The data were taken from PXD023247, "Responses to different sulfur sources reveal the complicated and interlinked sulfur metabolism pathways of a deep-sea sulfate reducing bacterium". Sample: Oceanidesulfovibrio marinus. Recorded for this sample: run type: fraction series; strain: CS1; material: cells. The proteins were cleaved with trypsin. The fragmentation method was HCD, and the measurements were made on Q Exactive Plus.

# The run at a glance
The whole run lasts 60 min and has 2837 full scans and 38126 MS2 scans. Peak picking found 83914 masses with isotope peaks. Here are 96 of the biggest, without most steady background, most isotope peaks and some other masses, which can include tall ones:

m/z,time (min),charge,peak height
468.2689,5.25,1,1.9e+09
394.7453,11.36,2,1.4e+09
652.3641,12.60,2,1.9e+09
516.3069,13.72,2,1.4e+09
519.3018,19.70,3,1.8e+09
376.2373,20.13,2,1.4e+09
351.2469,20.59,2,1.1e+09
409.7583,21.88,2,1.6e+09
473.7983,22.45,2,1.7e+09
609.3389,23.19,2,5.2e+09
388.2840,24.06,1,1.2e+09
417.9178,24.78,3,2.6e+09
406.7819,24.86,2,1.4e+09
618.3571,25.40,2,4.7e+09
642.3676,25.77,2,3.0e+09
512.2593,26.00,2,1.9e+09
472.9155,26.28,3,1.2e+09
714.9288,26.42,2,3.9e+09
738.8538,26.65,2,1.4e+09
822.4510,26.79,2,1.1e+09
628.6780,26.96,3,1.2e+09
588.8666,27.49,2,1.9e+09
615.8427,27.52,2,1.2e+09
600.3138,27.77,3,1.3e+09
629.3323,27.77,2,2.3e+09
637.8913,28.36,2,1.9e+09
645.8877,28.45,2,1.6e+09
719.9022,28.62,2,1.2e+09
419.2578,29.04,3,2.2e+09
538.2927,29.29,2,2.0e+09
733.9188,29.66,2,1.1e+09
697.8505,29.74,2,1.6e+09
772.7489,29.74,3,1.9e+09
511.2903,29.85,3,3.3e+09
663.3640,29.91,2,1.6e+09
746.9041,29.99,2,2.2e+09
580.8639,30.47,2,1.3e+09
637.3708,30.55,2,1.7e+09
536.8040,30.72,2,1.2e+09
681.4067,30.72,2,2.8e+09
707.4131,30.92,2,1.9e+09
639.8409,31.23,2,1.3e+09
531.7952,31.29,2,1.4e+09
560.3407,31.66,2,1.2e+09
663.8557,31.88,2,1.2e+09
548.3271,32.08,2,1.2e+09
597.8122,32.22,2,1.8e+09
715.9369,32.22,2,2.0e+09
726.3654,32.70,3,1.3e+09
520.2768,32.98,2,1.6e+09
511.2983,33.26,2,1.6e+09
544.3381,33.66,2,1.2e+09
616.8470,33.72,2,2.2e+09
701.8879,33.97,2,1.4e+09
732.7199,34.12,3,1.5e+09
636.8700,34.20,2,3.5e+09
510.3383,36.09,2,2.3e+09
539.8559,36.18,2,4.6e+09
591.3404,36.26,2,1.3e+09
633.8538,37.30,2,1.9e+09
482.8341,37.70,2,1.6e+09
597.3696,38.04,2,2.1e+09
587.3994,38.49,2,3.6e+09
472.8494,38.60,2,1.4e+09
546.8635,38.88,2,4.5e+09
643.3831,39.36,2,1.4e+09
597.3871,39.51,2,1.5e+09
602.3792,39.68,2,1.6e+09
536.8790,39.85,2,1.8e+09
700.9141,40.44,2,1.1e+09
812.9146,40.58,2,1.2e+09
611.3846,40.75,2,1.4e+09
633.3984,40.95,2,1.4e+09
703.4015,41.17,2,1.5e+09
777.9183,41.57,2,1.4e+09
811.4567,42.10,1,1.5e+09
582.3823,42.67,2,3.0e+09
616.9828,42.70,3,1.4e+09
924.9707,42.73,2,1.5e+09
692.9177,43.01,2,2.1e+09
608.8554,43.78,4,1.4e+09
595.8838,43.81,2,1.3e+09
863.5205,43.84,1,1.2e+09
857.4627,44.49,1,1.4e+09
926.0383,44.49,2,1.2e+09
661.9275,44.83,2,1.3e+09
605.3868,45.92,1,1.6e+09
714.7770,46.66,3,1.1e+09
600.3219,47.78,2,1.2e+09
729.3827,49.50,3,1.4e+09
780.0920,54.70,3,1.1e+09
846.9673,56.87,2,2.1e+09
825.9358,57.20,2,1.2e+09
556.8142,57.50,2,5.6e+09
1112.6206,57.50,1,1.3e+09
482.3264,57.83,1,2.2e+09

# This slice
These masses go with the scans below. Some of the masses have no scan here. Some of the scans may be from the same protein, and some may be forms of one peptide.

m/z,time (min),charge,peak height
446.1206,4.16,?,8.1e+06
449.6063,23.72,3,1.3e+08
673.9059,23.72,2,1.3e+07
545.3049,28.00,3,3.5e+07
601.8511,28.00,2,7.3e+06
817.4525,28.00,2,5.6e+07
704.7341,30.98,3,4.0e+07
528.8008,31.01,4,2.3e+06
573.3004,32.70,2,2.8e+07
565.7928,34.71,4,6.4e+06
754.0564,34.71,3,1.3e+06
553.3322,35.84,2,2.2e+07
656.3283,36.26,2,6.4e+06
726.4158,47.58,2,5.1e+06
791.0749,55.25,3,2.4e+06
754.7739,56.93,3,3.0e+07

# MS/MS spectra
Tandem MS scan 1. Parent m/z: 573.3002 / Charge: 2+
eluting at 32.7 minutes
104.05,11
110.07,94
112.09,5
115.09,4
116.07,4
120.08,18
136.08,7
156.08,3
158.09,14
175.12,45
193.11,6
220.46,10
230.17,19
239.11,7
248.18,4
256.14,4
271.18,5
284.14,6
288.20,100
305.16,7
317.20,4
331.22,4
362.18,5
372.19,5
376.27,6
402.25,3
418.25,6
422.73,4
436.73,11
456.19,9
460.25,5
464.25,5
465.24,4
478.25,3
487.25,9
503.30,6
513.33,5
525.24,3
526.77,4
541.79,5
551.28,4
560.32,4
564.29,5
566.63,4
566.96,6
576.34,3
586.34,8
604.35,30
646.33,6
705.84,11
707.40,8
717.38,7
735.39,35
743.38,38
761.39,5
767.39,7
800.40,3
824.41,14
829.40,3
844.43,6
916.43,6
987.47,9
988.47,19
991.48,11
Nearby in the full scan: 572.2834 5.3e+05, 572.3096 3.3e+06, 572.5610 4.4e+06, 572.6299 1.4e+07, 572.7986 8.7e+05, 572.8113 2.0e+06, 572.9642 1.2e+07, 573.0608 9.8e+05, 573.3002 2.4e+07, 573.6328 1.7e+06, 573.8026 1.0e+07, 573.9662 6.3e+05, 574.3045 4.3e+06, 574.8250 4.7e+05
Peptide: (tmt)-STWYGFR
Probability correct: 99%
Next best: none
Marked peaks:
104.05,11 ?
110.07,94 ?
112.09,5 imm R-NH3
115.09,4 ?
116.07,4 ?
120.08,18 imm F
136.08,7 imm Y
156.08,3 ?
158.09,14 y1-NH3
175.12,45 y1
193.11,6 ?
220.46,10 ?
230.17,19 intact tag
239.11,7 ?
248.18,4 ?
256.14,4 ?
271.18,5 ?
284.14,6 ?
288.20,100 ?
305.16,7 y2-NH3
317.20,4 b1
331.22,4 ?
362.18,5 y3-NH3
372.19,5 ?
376.27,6 ?
402.25,3 ?
418.25,6 b2
422.73,4 ?
436.73,11 ?
456.19,9 ?
460.25,5 ?
464.25,5 ?
465.24,4 ?
478.25,3 ?
487.25,9 ?
503.30,6 ?
513.33,5 ?
525.24,3 y4-NH3
526.77,4 ?
541.79,5 ?
551.28,4 ?
560.32,4 ?
564.29,5 precursor-H2O^2
566.63,4 ?
566.96,6 ?
576.34,3 ?
586.34,8 ?
604.35,30 ?
646.33,6 ?
705.84,11 ?
707.40,8 ?
717.38,7 ?
735.39,35 ?
743.38,38 ?
761.39,5 ?
767.39,7 b4
800.40,3 ?
824.41,14 b5
829.40,3 y6
844.43,6 ?
916.43,6 ?
987.47,9 ?
988.47,19 ?
991.48,11 ?

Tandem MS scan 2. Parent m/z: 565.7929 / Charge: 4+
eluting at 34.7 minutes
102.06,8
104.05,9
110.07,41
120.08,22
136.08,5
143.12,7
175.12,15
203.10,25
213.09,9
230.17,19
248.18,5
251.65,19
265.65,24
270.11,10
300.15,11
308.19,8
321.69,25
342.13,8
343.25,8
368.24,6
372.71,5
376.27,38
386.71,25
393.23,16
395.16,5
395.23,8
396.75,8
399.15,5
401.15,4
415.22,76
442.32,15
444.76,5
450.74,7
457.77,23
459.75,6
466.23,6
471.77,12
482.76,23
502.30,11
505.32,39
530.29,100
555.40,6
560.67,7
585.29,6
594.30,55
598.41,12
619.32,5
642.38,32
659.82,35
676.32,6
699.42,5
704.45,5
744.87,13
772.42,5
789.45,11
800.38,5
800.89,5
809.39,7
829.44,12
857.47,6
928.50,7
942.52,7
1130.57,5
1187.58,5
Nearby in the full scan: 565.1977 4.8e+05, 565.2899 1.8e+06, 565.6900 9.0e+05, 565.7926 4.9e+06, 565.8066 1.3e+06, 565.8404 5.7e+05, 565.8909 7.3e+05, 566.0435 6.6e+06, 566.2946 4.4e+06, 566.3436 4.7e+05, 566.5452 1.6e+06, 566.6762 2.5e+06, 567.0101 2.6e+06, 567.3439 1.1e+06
Peptide: (tmt)-YHIEGIMGPDEFHEK(tmt)
Probability correct: 99%
Next best: none
Marked peaks:
102.06,8 imm E
104.05,9 imm M
110.07,41 imm H
120.08,22 imm F
136.08,5 imm Y
143.12,7 ?
175.12,15 ?
203.10,25 ?
213.09,9 internal PD
230.17,19 intact tag
248.18,5 ?
251.65,19 ?
265.65,24 b2^2
270.11,10 internal GPD
300.15,11 internal IEG
308.19,8 ?
321.69,25 y3^2
342.13,8 internal PDE
343.25,8 ?
368.24,6 ?
372.71,5 ?
376.27,38 y1
386.71,25 b4^2
393.23,16 b1
395.16,5 ?
395.23,8 y4^2
396.75,8 ?
399.15,5 internal GPDE
401.15,4 internal MGPD
415.22,76 b5^2
442.32,15 ?
444.76,5 ?
450.74,7 y5-H2O^2
457.77,23 ?
459.75,6 y5^2
466.23,6 ?
471.77,12 b6^2
482.76,23 ?
502.30,11 a2
505.32,39 y2
530.29,100 b2
555.40,6 ?
560.67,7 ?
585.29,6 y8-H2O^2
594.30,55 y8^2
598.41,12 ?
619.32,5 ?
642.38,32 y3
659.82,35 y9^2
676.32,6 ?
699.42,5 ?
704.45,5 ?
744.87,13 y11^2
772.42,5 b4
789.45,11 y4
800.38,5 y12-H2O^2
800.89,5 b12-H2O^2
809.39,7 y12^2
829.44,12 b5
857.47,6 ?
928.50,7 ?
942.52,7 b6
1130.57,5 precursor^2
1187.58,5 y8

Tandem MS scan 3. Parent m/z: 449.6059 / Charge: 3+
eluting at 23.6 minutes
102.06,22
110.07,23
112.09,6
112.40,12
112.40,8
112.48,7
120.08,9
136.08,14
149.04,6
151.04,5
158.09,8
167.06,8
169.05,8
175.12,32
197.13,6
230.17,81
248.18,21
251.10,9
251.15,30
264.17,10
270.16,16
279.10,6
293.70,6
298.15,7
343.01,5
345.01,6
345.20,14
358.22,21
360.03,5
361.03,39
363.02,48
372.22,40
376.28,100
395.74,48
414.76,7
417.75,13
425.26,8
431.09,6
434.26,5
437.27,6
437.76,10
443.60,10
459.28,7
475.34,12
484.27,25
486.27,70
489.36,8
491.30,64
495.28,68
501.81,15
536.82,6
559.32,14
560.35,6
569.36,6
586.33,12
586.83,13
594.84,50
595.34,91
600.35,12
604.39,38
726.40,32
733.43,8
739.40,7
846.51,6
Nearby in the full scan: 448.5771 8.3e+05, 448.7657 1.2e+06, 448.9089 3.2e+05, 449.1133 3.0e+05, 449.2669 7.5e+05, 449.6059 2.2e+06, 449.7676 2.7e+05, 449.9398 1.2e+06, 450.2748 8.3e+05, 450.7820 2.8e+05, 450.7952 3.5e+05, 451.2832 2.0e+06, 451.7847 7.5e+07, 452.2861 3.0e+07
Peptide: (tmt)-DRLELDK(tmt)
Probability correct: 99%
Next best: none
Marked peaks:
102.06,22 imm E
110.07,23 ?
112.09,6 imm R-NH3
112.40,12 ?
112.40,8 ?
112.48,7 ?
120.08,9 ?
136.08,14 ?
149.04,6 ?
151.04,5 ?
158.09,8 ?
167.06,8 ?
169.05,8 ?
175.12,32 ?
197.13,6 ?
230.17,81 intact tag
248.18,21 ?
251.10,9 ?
251.15,30 b2^2
264.17,10 ?
270.16,16 ?
279.10,6 ?
293.70,6 ?
298.15,7 ?
343.01,5 ?
345.01,6 ?
345.20,14 b1
358.22,21 ?
360.03,5 ?
361.03,39 ?
363.02,48 ?
372.22,40 b4^2
376.28,100 y1
395.74,48 ?
414.76,7 ?
417.75,13 ?
425.26,8 ?
431.09,6 ?
434.26,5 ?
437.27,6 ?
437.76,10 ?
443.60,10 precursor-H2O^3
459.28,7 ?
475.34,12 ?
484.27,25 b2-NH3
486.27,70 b6^2
489.36,8 ?
491.30,64 y2
495.28,68 ?
501.81,15 y6^2
536.82,6 ?
559.32,14 ?
560.35,6 ?
569.36,6 ?
586.33,12 ?
586.83,13 ?
594.84,50 ?
595.34,91 ?
600.35,12 ?
604.39,38 y3
726.40,32 b4-NH3
733.43,8 y4
739.40,7 ?
846.51,6 y5

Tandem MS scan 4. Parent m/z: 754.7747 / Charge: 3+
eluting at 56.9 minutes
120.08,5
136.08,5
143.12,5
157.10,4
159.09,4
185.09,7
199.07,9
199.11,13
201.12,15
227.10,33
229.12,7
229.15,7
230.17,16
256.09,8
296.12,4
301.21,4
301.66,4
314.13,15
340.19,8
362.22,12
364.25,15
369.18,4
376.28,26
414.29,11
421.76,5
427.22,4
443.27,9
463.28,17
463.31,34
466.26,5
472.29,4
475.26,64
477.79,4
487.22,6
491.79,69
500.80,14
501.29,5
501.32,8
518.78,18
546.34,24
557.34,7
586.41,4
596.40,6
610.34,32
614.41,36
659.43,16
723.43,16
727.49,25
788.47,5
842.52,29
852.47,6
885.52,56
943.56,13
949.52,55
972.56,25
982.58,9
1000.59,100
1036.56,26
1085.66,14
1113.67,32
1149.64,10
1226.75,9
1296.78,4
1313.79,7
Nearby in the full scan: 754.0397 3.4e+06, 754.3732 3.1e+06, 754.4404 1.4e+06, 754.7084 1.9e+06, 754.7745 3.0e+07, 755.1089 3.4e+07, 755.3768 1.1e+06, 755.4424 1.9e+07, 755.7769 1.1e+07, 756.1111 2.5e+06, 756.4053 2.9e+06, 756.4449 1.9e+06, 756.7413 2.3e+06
Peptide: (tmt)-ALSLLDTGILSPEIM(ox)SK(tmt)
Probability correct: 99%
Next best: none
Marked peaks:
120.08,5 ?
136.08,5 ?
143.12,5 ?
157.10,4 internal SP-CO
159.09,4 ?
185.09,7 internal SP
199.07,9 ?
199.11,13 internal PE-CO
201.12,15 internal LS
227.10,33 internal PE
229.12,7 internal LD
229.15,7 ?
230.17,16 intact tag
256.09,8 ?
296.12,4 internal SPE-H2O
301.21,4 b1
301.66,4 ?
314.13,15 internal SPE
340.19,8 internal PEI
362.22,12 y4^2
364.25,15 ?
369.18,4 ?
376.28,26 y1
414.29,11 b2
421.76,5 ?
427.22,4 internal LSPE
443.27,9 y6-CH4SO^2
463.28,17 ?
463.31,34 y2
466.26,5 y6-H2O^2
472.29,4 ?
475.26,64 y6^2
477.79,4 ?
487.22,6 internal PEIM(ox)
491.79,69 ?
500.80,14 ?
501.29,5 ?
501.32,8 b3
518.78,18 y7^2
546.34,24 y3-CH4SO
557.34,7 ?
586.41,4 a4
596.40,6 b4-H2O
610.34,32 y3
614.41,36 b4
659.43,16 y4-CH4SO
723.43,16 y4
727.49,25 b5
788.47,5 y5-CH4SO
842.52,29 b6
852.47,6 y5
885.52,56 y6-CH4SO
943.56,13 b7
949.52,55 y6
972.56,25 y16-H2O^2
982.58,9 b8-H2O
1000.59,100 b8
1036.56,26 y7
1085.66,14 ?
1113.67,32 b9
1149.64,10 y8
1226.75,9 b10
1296.78,4 ?
1313.79,7 b11

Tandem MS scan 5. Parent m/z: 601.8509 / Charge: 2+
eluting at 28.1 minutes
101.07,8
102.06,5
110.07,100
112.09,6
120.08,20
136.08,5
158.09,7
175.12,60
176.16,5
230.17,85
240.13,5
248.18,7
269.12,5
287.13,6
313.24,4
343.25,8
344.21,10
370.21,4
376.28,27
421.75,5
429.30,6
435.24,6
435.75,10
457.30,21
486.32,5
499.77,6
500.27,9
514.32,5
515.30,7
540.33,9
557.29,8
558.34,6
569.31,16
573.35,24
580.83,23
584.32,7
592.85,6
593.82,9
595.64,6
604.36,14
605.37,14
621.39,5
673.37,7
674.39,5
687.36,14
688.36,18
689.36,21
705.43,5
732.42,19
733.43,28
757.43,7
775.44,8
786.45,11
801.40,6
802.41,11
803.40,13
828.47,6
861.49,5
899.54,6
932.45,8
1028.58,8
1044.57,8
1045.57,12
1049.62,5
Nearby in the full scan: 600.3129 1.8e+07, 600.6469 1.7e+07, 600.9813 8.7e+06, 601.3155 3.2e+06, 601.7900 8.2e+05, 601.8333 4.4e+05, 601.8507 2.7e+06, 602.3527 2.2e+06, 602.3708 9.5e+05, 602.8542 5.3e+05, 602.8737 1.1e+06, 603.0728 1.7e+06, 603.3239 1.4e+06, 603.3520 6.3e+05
Peptide: (tmt)-GVEGTLLER
Probability correct: 90%
Next best: none
Marked peaks:
101.07,8 ?
102.06,5 imm E
110.07,100 ?
112.09,6 imm R-NH3
120.08,20 ?
136.08,5 ?
158.09,7 y1-NH3
175.12,60 y1
176.16,5 ?
230.17,85 intact tag
240.13,5 ?
248.18,7 ?
269.12,5 ?
287.13,6 y2-NH3
313.24,4 ?
343.25,8 ?
344.21,10 ?
370.21,4 ?
376.28,27 ?
421.75,5 ?
429.30,6 ?
435.24,6 ?
435.75,10 ?
457.30,21 ?
486.32,5 ?
499.77,6 ?
500.27,9 ?
514.32,5 ?
515.30,7 b3
540.33,9 ?
557.29,8 ?
558.34,6 ?
569.31,16 ?
573.35,24 ?
580.83,23 ?
584.32,7 ?
592.85,6 precursor-H2O^2
593.82,9 ?
595.64,6 ?
604.36,14 ?
605.37,14 ?
621.39,5 ?
673.37,7 b5
674.39,5 ?
687.36,14 ?
688.36,18 ?
689.36,21 ?
705.43,5 ?
732.42,19 ?
733.43,28 ?
757.43,7 ?
775.44,8 ?
786.45,11 b6
801.40,6 ?
802.41,11 ?
803.40,13 ?
828.47,6 ?
861.49,5 ?
899.54,6 b7
932.45,8 ?
1028.58,8 b8
1044.57,8 ?
1045.57,12 ?
1049.62,5 ?
Probable second peptide in the scan: (tmt)-NIFQHENPAALC(cam)R/3 at m/z 600.31, with b2 457.30, b3 604.36, y6 687.36, b4 732.42, y7 801.40

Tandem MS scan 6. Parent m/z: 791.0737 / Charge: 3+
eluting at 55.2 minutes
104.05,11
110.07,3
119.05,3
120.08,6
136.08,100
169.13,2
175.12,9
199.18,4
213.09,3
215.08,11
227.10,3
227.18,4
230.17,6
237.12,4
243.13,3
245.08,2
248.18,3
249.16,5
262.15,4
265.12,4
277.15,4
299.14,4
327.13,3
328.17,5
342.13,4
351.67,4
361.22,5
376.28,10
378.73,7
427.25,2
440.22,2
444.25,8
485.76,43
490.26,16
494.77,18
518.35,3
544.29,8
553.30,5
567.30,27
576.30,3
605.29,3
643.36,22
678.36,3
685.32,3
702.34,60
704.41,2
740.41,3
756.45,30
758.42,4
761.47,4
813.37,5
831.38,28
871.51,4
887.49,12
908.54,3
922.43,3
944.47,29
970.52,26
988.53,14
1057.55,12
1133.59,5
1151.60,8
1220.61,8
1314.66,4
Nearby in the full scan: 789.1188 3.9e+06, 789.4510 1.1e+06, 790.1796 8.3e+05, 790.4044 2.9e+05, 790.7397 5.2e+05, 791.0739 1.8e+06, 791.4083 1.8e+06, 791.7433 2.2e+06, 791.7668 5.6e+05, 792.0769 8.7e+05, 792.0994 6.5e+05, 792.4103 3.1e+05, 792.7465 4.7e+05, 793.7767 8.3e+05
Peptide: (tmt)-QADVLMTYYLLEPDEVSR
Probability correct: 99%
Next best: none
Marked peaks:
104.05,11 imm M
110.07,3 ?
119.05,3 ?
120.08,6 ?
136.08,100 imm Y
169.13,2 ?
175.12,9 y1
199.18,4 internal LL-CO
213.09,3 internal PD
215.08,11 ?
227.10,3 internal EP
227.18,4 internal LL
230.17,6 intact tag
237.12,4 y4-NH3^2
243.13,3 internal LE
245.08,2 internal DE
248.18,3 ?
249.16,5 internal YL-CO
262.15,4 y2
265.12,4 internal TY
277.15,4 internal YL
299.14,4 internal YY-CO
327.13,3 internal YY
328.17,5 ?
342.13,4 internal EPD
351.67,4 y6^2
361.22,5 y3
376.28,10 ?
378.73,7 ?
427.25,2 ?
440.22,2 internal YYL
444.25,8 ?
485.76,43 ?
490.26,16 y4
494.77,18 ?
518.35,3 ?
544.29,8 b3
553.30,5 internal YYLL
567.30,27 ?
576.30,3 ?
605.29,3 y5
643.36,22 b4
678.36,3 ?
685.32,3 y6-NH3
702.34,60 y6
704.41,2 ?
740.41,3 ?
756.45,30 b5
758.42,4 ?
761.47,4 ?
813.37,5 y7-H2O
831.38,28 y7
871.51,4 ?
887.49,12 b6
908.54,3 ?
922.43,3 ?
944.47,29 y8
970.52,26 b7-H2O
988.53,14 b7
1057.55,12 y9
1133.59,5 b8-H2O
1151.60,8 b8
1220.61,8 y10
1314.66,4 b9

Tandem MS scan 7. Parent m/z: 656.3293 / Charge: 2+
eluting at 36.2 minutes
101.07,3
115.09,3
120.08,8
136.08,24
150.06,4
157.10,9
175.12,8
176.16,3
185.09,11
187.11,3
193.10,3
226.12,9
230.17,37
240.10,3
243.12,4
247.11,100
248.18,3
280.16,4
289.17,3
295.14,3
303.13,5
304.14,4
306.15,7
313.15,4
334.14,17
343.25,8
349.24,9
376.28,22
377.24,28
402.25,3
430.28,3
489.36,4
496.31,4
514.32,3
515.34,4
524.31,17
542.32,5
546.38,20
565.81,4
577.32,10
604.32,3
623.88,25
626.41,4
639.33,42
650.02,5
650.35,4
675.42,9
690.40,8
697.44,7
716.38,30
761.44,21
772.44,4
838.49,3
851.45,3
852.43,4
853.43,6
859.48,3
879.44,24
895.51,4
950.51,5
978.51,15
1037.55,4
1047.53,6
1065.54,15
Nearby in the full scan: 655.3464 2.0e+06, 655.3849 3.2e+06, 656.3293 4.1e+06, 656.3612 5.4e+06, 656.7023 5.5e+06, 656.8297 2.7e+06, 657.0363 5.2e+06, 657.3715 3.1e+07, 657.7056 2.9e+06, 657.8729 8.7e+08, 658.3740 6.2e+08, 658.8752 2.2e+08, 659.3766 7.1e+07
Peptide: (tmt)-IGNSDYVSPM
Probability correct: 99%
Next best: none
Marked peaks:
101.07,3 ?
115.09,3 ?
120.08,8 ?
136.08,24 imm Y
150.06,4 y1
157.10,9 ?
175.12,8 ?
176.16,3 ?
185.09,11 ?
187.11,3 ?
193.10,3 ?
226.12,9 ?
230.17,37 intact tag
240.10,3 ?
243.12,4 ?
247.11,100 y2
248.18,3 ?
280.16,4 ?
289.17,3 ?
295.14,3 ?
303.13,5 ?
304.14,4 ?
306.15,7 ?
313.15,4 ?
334.14,17 y3
343.25,8 b1
349.24,9 ?
376.28,22 ?
377.24,28 ?
402.25,3 ?
430.28,3 ?
489.36,4 ?
496.31,4 b3-H2O
514.32,3 b3
515.34,4 ?
524.31,17 ?
542.32,5 ?
546.38,20 ?
565.81,4 ?
577.32,10 ?
604.32,3 ?
623.88,25 ?
626.41,4 ?
639.33,42 ?
650.02,5 ?
650.35,4 ?
675.42,9 ?
690.40,8 ?
697.44,7 ?
716.38,30 b5
761.44,21 ?
772.44,4 ?
838.49,3 ?
851.45,3 a6
852.43,4 ?
853.43,6 ?
859.48,3 ?
879.44,24 b6
895.51,4 ?
950.51,5 a7
978.51,15 b7
1037.55,4 a8
1047.53,6 b8-H2O
1065.54,15 b8

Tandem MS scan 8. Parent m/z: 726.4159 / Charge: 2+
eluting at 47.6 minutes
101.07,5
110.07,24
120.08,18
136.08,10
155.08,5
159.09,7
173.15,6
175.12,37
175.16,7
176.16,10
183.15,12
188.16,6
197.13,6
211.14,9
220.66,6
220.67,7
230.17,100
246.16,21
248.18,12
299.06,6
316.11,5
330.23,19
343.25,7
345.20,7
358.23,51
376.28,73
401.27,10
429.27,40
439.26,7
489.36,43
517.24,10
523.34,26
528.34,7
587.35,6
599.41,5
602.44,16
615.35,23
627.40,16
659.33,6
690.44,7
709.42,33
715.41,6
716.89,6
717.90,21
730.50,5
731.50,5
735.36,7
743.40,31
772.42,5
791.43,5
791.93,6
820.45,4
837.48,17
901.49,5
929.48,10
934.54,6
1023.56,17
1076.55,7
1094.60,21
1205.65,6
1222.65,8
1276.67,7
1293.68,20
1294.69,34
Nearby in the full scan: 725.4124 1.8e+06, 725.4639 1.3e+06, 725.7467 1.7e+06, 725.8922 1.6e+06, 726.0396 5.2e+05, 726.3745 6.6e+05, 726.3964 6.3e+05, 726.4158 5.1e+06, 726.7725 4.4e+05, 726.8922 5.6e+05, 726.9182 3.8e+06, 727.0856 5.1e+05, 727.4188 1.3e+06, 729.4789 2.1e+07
Peptide: (tmt)-QAWQWFK(tmt)
Probability correct: 99%
Next best: none
Marked peaks:
101.07,5 imm Q
110.07,24 ?
120.08,18 imm F
136.08,10 ?
155.08,5 ?
159.09,7 imm W
173.15,6 ?
175.12,37 ?
175.16,7 ?
176.16,10 ?
183.15,12 ?
188.16,6 ?
197.13,6 ?
211.14,9 ?
220.66,6 ?
220.67,7 ?
230.17,100 intact tag
246.16,21 ?
248.18,12 ?
299.06,6 ?
316.11,5 ?
330.23,19 a1
343.25,7 ?
345.20,7 ?
358.23,51 b1
376.28,73 y1
401.27,10 a2
429.27,40 b2
439.26,7 ?
489.36,43 ?
517.24,10 ?
523.34,26 y2
528.34,7 ?
587.35,6 a3
599.41,5 ?
602.44,16 ?
615.35,23 b3
627.40,16 ?
659.33,6 ?
690.44,7 ?
709.42,33 y3
715.41,6 a4
716.89,6 ?
717.90,21 precursor-NH3^2
730.50,5 ?
731.50,5 ?
735.36,7 ?
743.40,31 b4
772.42,5 ?
791.43,5 ?
791.93,6 ?
820.45,4 y4-NH3
837.48,17 y4
901.49,5 a5
929.48,10 b5
934.54,6 ?
1023.56,17 y5
1076.55,7 b6
1094.60,21 y6
1205.65,6 ?
1222.65,8 ?
1276.67,7 ?
1293.68,20 ?
1294.69,34 ?

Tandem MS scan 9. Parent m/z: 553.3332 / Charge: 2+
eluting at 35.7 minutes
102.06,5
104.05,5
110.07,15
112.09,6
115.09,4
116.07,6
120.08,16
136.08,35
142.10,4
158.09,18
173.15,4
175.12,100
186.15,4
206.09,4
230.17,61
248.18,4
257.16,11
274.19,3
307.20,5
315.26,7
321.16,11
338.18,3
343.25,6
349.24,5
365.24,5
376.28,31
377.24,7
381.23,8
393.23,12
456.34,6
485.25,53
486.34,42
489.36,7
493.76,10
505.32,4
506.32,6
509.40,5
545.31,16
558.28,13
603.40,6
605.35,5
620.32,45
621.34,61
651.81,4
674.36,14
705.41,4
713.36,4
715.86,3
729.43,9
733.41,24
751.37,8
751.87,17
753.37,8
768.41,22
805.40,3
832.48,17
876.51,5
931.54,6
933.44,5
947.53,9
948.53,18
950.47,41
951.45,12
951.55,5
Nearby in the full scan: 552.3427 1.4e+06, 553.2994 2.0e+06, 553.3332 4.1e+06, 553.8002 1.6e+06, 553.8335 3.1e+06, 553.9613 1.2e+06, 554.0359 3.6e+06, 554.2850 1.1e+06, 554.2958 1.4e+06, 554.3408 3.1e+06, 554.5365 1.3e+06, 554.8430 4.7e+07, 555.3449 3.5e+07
Peptide: (tmt)-FGADIVVR
Probability correct: 98%
Next best: none
Marked peaks:
102.06,5 ?
104.05,5 ?
110.07,15 ?
112.09,6 imm R-NH3
115.09,4 ?
116.07,6 ?
120.08,16 imm F
136.08,35 ?
142.10,4 ?
158.09,18 y1-NH3
173.15,4 ?
175.12,100 y1
186.15,4 ?
206.09,4 ?
230.17,61 intact tag
248.18,4 ?
257.16,11 y2-NH3
274.19,3 y2
307.20,5 ?
315.26,7 ?
321.16,11 ?
338.18,3 ?
343.25,6 ?
349.24,5 a1
365.24,5 ?
376.28,31 ?
377.24,7 b1
381.23,8 ?
393.23,12 ?
456.34,6 ?
485.25,53 ?
486.34,42 y4
489.36,7 ?
493.76,10 ?
505.32,4 ?
506.32,6 ?
509.40,5 ?
545.31,16 ?
558.28,13 ?
603.40,6 ?
605.35,5 ?
620.32,45 b4
621.34,61 ?
651.81,4 ?
674.36,14 ?
705.41,4 a5
713.36,4 ?
715.86,3 ?
729.43,9 y7
733.41,24 b5
751.37,8 ?
751.87,17 ?
753.37,8 ?
768.41,22 ?
805.40,3 ?
832.48,17 b6
876.51,5 ?
931.54,6 b7
933.44,5 ?
947.53,9 ?
948.53,18 ?
950.47,41 ?
951.45,12 ?
951.55,5 ?

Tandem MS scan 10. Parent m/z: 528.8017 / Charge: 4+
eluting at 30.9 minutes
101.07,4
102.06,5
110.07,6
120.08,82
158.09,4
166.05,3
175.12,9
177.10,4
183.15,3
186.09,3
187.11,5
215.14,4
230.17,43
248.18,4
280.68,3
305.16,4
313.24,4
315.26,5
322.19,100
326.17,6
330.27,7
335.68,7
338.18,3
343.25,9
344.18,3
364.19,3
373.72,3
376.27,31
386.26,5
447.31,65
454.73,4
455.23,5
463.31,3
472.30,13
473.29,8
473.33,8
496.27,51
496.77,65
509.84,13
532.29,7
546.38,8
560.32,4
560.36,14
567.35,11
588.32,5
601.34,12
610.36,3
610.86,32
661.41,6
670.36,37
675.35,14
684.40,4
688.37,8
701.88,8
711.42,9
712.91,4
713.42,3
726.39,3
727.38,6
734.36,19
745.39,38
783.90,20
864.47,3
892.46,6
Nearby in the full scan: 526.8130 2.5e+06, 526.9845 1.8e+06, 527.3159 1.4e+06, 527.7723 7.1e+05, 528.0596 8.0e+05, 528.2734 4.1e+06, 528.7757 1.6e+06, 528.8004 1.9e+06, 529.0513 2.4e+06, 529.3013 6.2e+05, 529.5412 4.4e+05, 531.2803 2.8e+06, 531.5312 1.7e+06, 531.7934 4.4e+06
Peptide: (tmt)-LEESGFSDK(tmt)DVAK(tmt)
Probability correct: 99%
Next best: none
Marked peaks:
101.07,4 ?
102.06,5 imm E
110.07,6 ?
120.08,82 imm F
158.09,4 ?
166.05,3 ?
175.12,9 ?
177.10,4 ?
183.15,3 ?
186.09,3 ?
187.11,5 ?
215.14,4 ?
230.17,43 intact tag
248.18,4 ?
280.68,3 ?
305.16,4 ?
313.24,4 ?
315.26,5 a1
322.19,100 ?
326.17,6 ?
330.27,7 ?
335.68,7 ?
338.18,3 ?
343.25,9 b1
344.18,3 ?
364.19,3 ?
373.72,3 ?
376.27,31 y1
386.26,5 ?
447.31,65 y2
454.73,4 ?
455.23,5 ?
463.31,3 ?
472.30,13 b2
473.29,8 internal DK(tmt)
473.33,8 ?
496.27,51 ?
496.77,65 ?
509.84,13 y5^2
532.29,7 ?
546.38,8 y3
560.32,4 internal SDK(tmt)
560.36,14 ?
567.35,11 y6^2
588.32,5 internal DK(tmt)D
601.34,12 b3
610.36,3 ?
610.86,32 y7^2
661.41,6 y4
670.36,37 b4-H2O
675.35,14 internal SDK(tmt)D
684.40,4 y8^2
688.37,8 b4
701.88,8 ?
711.42,9 ?
712.91,4 y9^2
713.42,3 ?
726.39,3 b9^2
727.38,6 b5-H2O
734.36,19 ?
745.39,38 b5
783.90,20 b10^2
864.47,3 a6
892.46,6 b6

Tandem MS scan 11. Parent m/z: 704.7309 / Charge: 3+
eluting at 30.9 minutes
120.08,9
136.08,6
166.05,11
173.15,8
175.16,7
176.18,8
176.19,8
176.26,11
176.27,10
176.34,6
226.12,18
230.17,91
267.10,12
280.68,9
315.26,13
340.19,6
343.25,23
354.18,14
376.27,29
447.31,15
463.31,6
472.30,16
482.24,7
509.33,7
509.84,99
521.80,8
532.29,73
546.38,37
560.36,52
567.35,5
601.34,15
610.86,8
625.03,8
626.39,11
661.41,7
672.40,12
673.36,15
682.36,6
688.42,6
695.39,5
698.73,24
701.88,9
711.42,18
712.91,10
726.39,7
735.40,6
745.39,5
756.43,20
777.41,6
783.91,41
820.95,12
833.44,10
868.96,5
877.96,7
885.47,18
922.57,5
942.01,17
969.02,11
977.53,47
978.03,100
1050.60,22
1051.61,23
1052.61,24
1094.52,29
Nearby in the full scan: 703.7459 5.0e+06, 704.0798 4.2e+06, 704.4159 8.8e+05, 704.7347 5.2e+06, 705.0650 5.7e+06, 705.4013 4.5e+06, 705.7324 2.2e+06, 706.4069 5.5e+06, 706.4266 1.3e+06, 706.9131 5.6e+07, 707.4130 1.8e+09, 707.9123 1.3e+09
The same neutral mass as scan 10, in a different charge state and at about the same time. The peaks in common include scan 10's y1, y2, y3, y4, y5^2, y6^2, y7^2 and y9^2.
Peptide: (tmt)-LEESGFSDK(tmt)DVAK(tmt)
Probability correct: 99%
Next best: none
Marked peaks:
120.08,9 imm F
136.08,6 ?
166.05,11 ?
173.15,8 ?
175.16,7 ?
176.18,8 ?
176.19,8 ?
176.26,11 ?
176.27,10 ?
176.34,6 ?
226.12,18 ?
230.17,91 intact tag
267.10,12 ?
280.68,9 ?
315.26,13 a1
340.19,6 ?
343.25,23 b1
354.18,14 ?
376.27,29 y1
447.31,15 y2
463.31,6 ?
472.30,16 b2
482.24,7 ?
509.33,7 ?
509.84,99 y5^2
521.80,8 ?
532.29,73 ?
546.38,37 y3
560.36,52 ?
567.35,5 y6^2
601.34,15 b3
610.86,8 y7^2
625.03,8 ?
626.39,11 ?
661.41,7 y4
672.40,12 ?
673.36,15 ?
682.36,6 ?
688.42,6 ?
695.39,5 ?
698.73,24 precursor-H2O^3
701.88,9 ?
711.42,18 ?
712.91,10 y9^2
726.39,7 b9^2
735.40,6 ?
745.39,5 b5
756.43,20 y10^2
777.41,6 ?
783.91,41 b10^2
820.95,12 y11^2
833.44,10 b11^2
868.96,5 b12^2
877.96,7 ?
885.47,18 y12^2
922.57,5 ?
942.01,17 ?
969.02,11 ?
977.53,47 ?
978.03,100 ?
1050.60,22 ?
1051.61,23 ?
1052.61,24 ?
1094.52,29 b8

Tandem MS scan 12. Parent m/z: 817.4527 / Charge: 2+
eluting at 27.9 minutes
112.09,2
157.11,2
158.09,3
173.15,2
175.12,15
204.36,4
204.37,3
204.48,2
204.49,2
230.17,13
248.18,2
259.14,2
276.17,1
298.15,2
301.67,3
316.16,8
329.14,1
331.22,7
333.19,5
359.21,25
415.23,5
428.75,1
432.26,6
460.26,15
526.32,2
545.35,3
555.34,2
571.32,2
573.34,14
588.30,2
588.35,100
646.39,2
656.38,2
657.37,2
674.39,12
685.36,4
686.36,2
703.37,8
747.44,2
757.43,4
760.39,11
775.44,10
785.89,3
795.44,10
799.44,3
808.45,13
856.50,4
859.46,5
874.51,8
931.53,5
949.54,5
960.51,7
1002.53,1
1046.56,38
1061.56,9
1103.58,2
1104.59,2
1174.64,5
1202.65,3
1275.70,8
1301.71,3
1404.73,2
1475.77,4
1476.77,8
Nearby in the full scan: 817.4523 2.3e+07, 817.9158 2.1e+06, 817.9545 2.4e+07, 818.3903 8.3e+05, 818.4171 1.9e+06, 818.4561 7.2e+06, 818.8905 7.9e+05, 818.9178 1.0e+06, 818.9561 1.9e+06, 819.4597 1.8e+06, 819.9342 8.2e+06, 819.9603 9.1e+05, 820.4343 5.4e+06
Peptide: (tmt)-ETLTTVGN(deam)GVVGTR
Probability correct: 99%
Next best: none
Marked peaks:
112.09,2 imm R-NH3
157.11,2 y1-H2O
158.09,3 y1-NH3
173.15,2 ?
175.12,15 y1
204.36,4 ?
204.37,3 ?
204.48,2 ?
204.49,2 ?
230.17,13 intact tag
248.18,2 ?
259.14,2 y2-NH3
276.17,1 y2
298.15,2 ?
301.67,3 ?
316.16,8 y3-NH3
329.14,1 internal VGN(deam)G
331.22,7 a1
333.19,5 y3
359.21,25 b1
415.23,5 y4-NH3
428.75,1 ?
432.26,6 y4
460.26,15 b2
526.32,2 ?
545.35,3 a3
555.34,2 b3-H2O
571.32,2 y6-NH3
573.34,14 b3
588.30,2 ?
588.35,100 y6
646.39,2 a4
656.38,2 b4-H2O
657.37,2 ?
674.39,12 b4
685.36,4 y7-H2O
686.36,2 ?
703.37,8 y7
747.44,2 a5
757.43,4 b5-H2O
760.39,11 y8
775.44,10 b5
785.89,3 ?
795.44,10 ?
799.44,3 ?
808.45,13 precursor-H2O^2
856.50,4 b6-H2O
859.46,5 y9
874.51,8 b6
931.53,5 b7
949.54,5 ?
960.51,7 y10
1002.53,1 ?
1046.56,38 b8
1061.56,9 y11
1103.58,2 b9
1104.59,2 b9+i
1174.64,5 y12
1202.65,3 b10
1275.70,8 y13
1301.71,3 b11
1404.73,2 ?
1475.77,4 ?
1476.77,8 ?

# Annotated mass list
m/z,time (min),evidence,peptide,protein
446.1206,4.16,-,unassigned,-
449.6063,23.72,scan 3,(tmt)-DRLELDK(tmt),Beta-phosphoglucomutase (A0A6P1ZF19)
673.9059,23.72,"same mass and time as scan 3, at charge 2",(tmt)-DRLELDK(tmt),Beta-phosphoglucomutase (A0A6P1ZF19)
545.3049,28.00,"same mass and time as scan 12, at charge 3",(tmt)-ETLTTVGN(deam)GVVGTR,Beta-phosphoglucomutase (A0A6P1ZF19)
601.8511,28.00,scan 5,(tmt)-GVEGTLLER,Beta-phosphoglucomutase (A0A6P1ZF19)
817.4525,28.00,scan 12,(tmt)-ETLTTVGN(deam)GVVGTR,Beta-phosphoglucomutase (A0A6P1ZF19)
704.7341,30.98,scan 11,(tmt)-LEESGFSDK(tmt)DVAK(tmt),Beta-phosphoglucomutase (A0A6P1ZF19)
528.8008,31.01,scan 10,(tmt)-LEESGFSDK(tmt)DVAK(tmt),Beta-phosphoglucomutase (A0A6P1ZF19)
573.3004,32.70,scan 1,(tmt)-STWYGFR,Beta-phosphoglucomutase (A0A6P1ZF19)
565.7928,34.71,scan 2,(tmt)-YHIEGIMGPDEFHEK(tmt),Beta-phosphoglucomutase (A0A6P1ZF19)
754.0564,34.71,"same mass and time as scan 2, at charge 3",(tmt)-YHIEGIMGPDEFHEK(tmt),Beta-phosphoglucomutase (A0A6P1ZF19)
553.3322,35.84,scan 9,(tmt)-FGADIVVR,Beta-phosphoglucomutase (A0A6P1ZF19)
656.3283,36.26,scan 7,(tmt)-IGNSDYVSPM,Beta-phosphoglucomutase (A0A6P1ZF19)
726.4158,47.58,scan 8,(tmt)-QAWQWFK(tmt),Beta-phosphoglucomutase (A0A6P1ZF19)
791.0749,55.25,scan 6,(tmt)-QADVLMTYYLLEPDEVSR,Beta-phosphoglucomutase (A0A6P1ZF19)
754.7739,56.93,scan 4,(tmt)-ALSLLDTGILSPEIM(ox)SK(tmt),Beta-phosphoglucomutase (A0A6P1ZF19)

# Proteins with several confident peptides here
- Scans 1, 2, 3, 4, 5, 6, 7, 8, 9, 10, 11 and 12: 11 peptides of Beta-phosphoglucomutase (DQK91_13155, A0A6P1ZF19). These scans cover residues 220-236, 275-288, 340-349, 478-484, 742-756, 782-811, 875-892, 942-948 and 1014-1020 of its 1059 residues.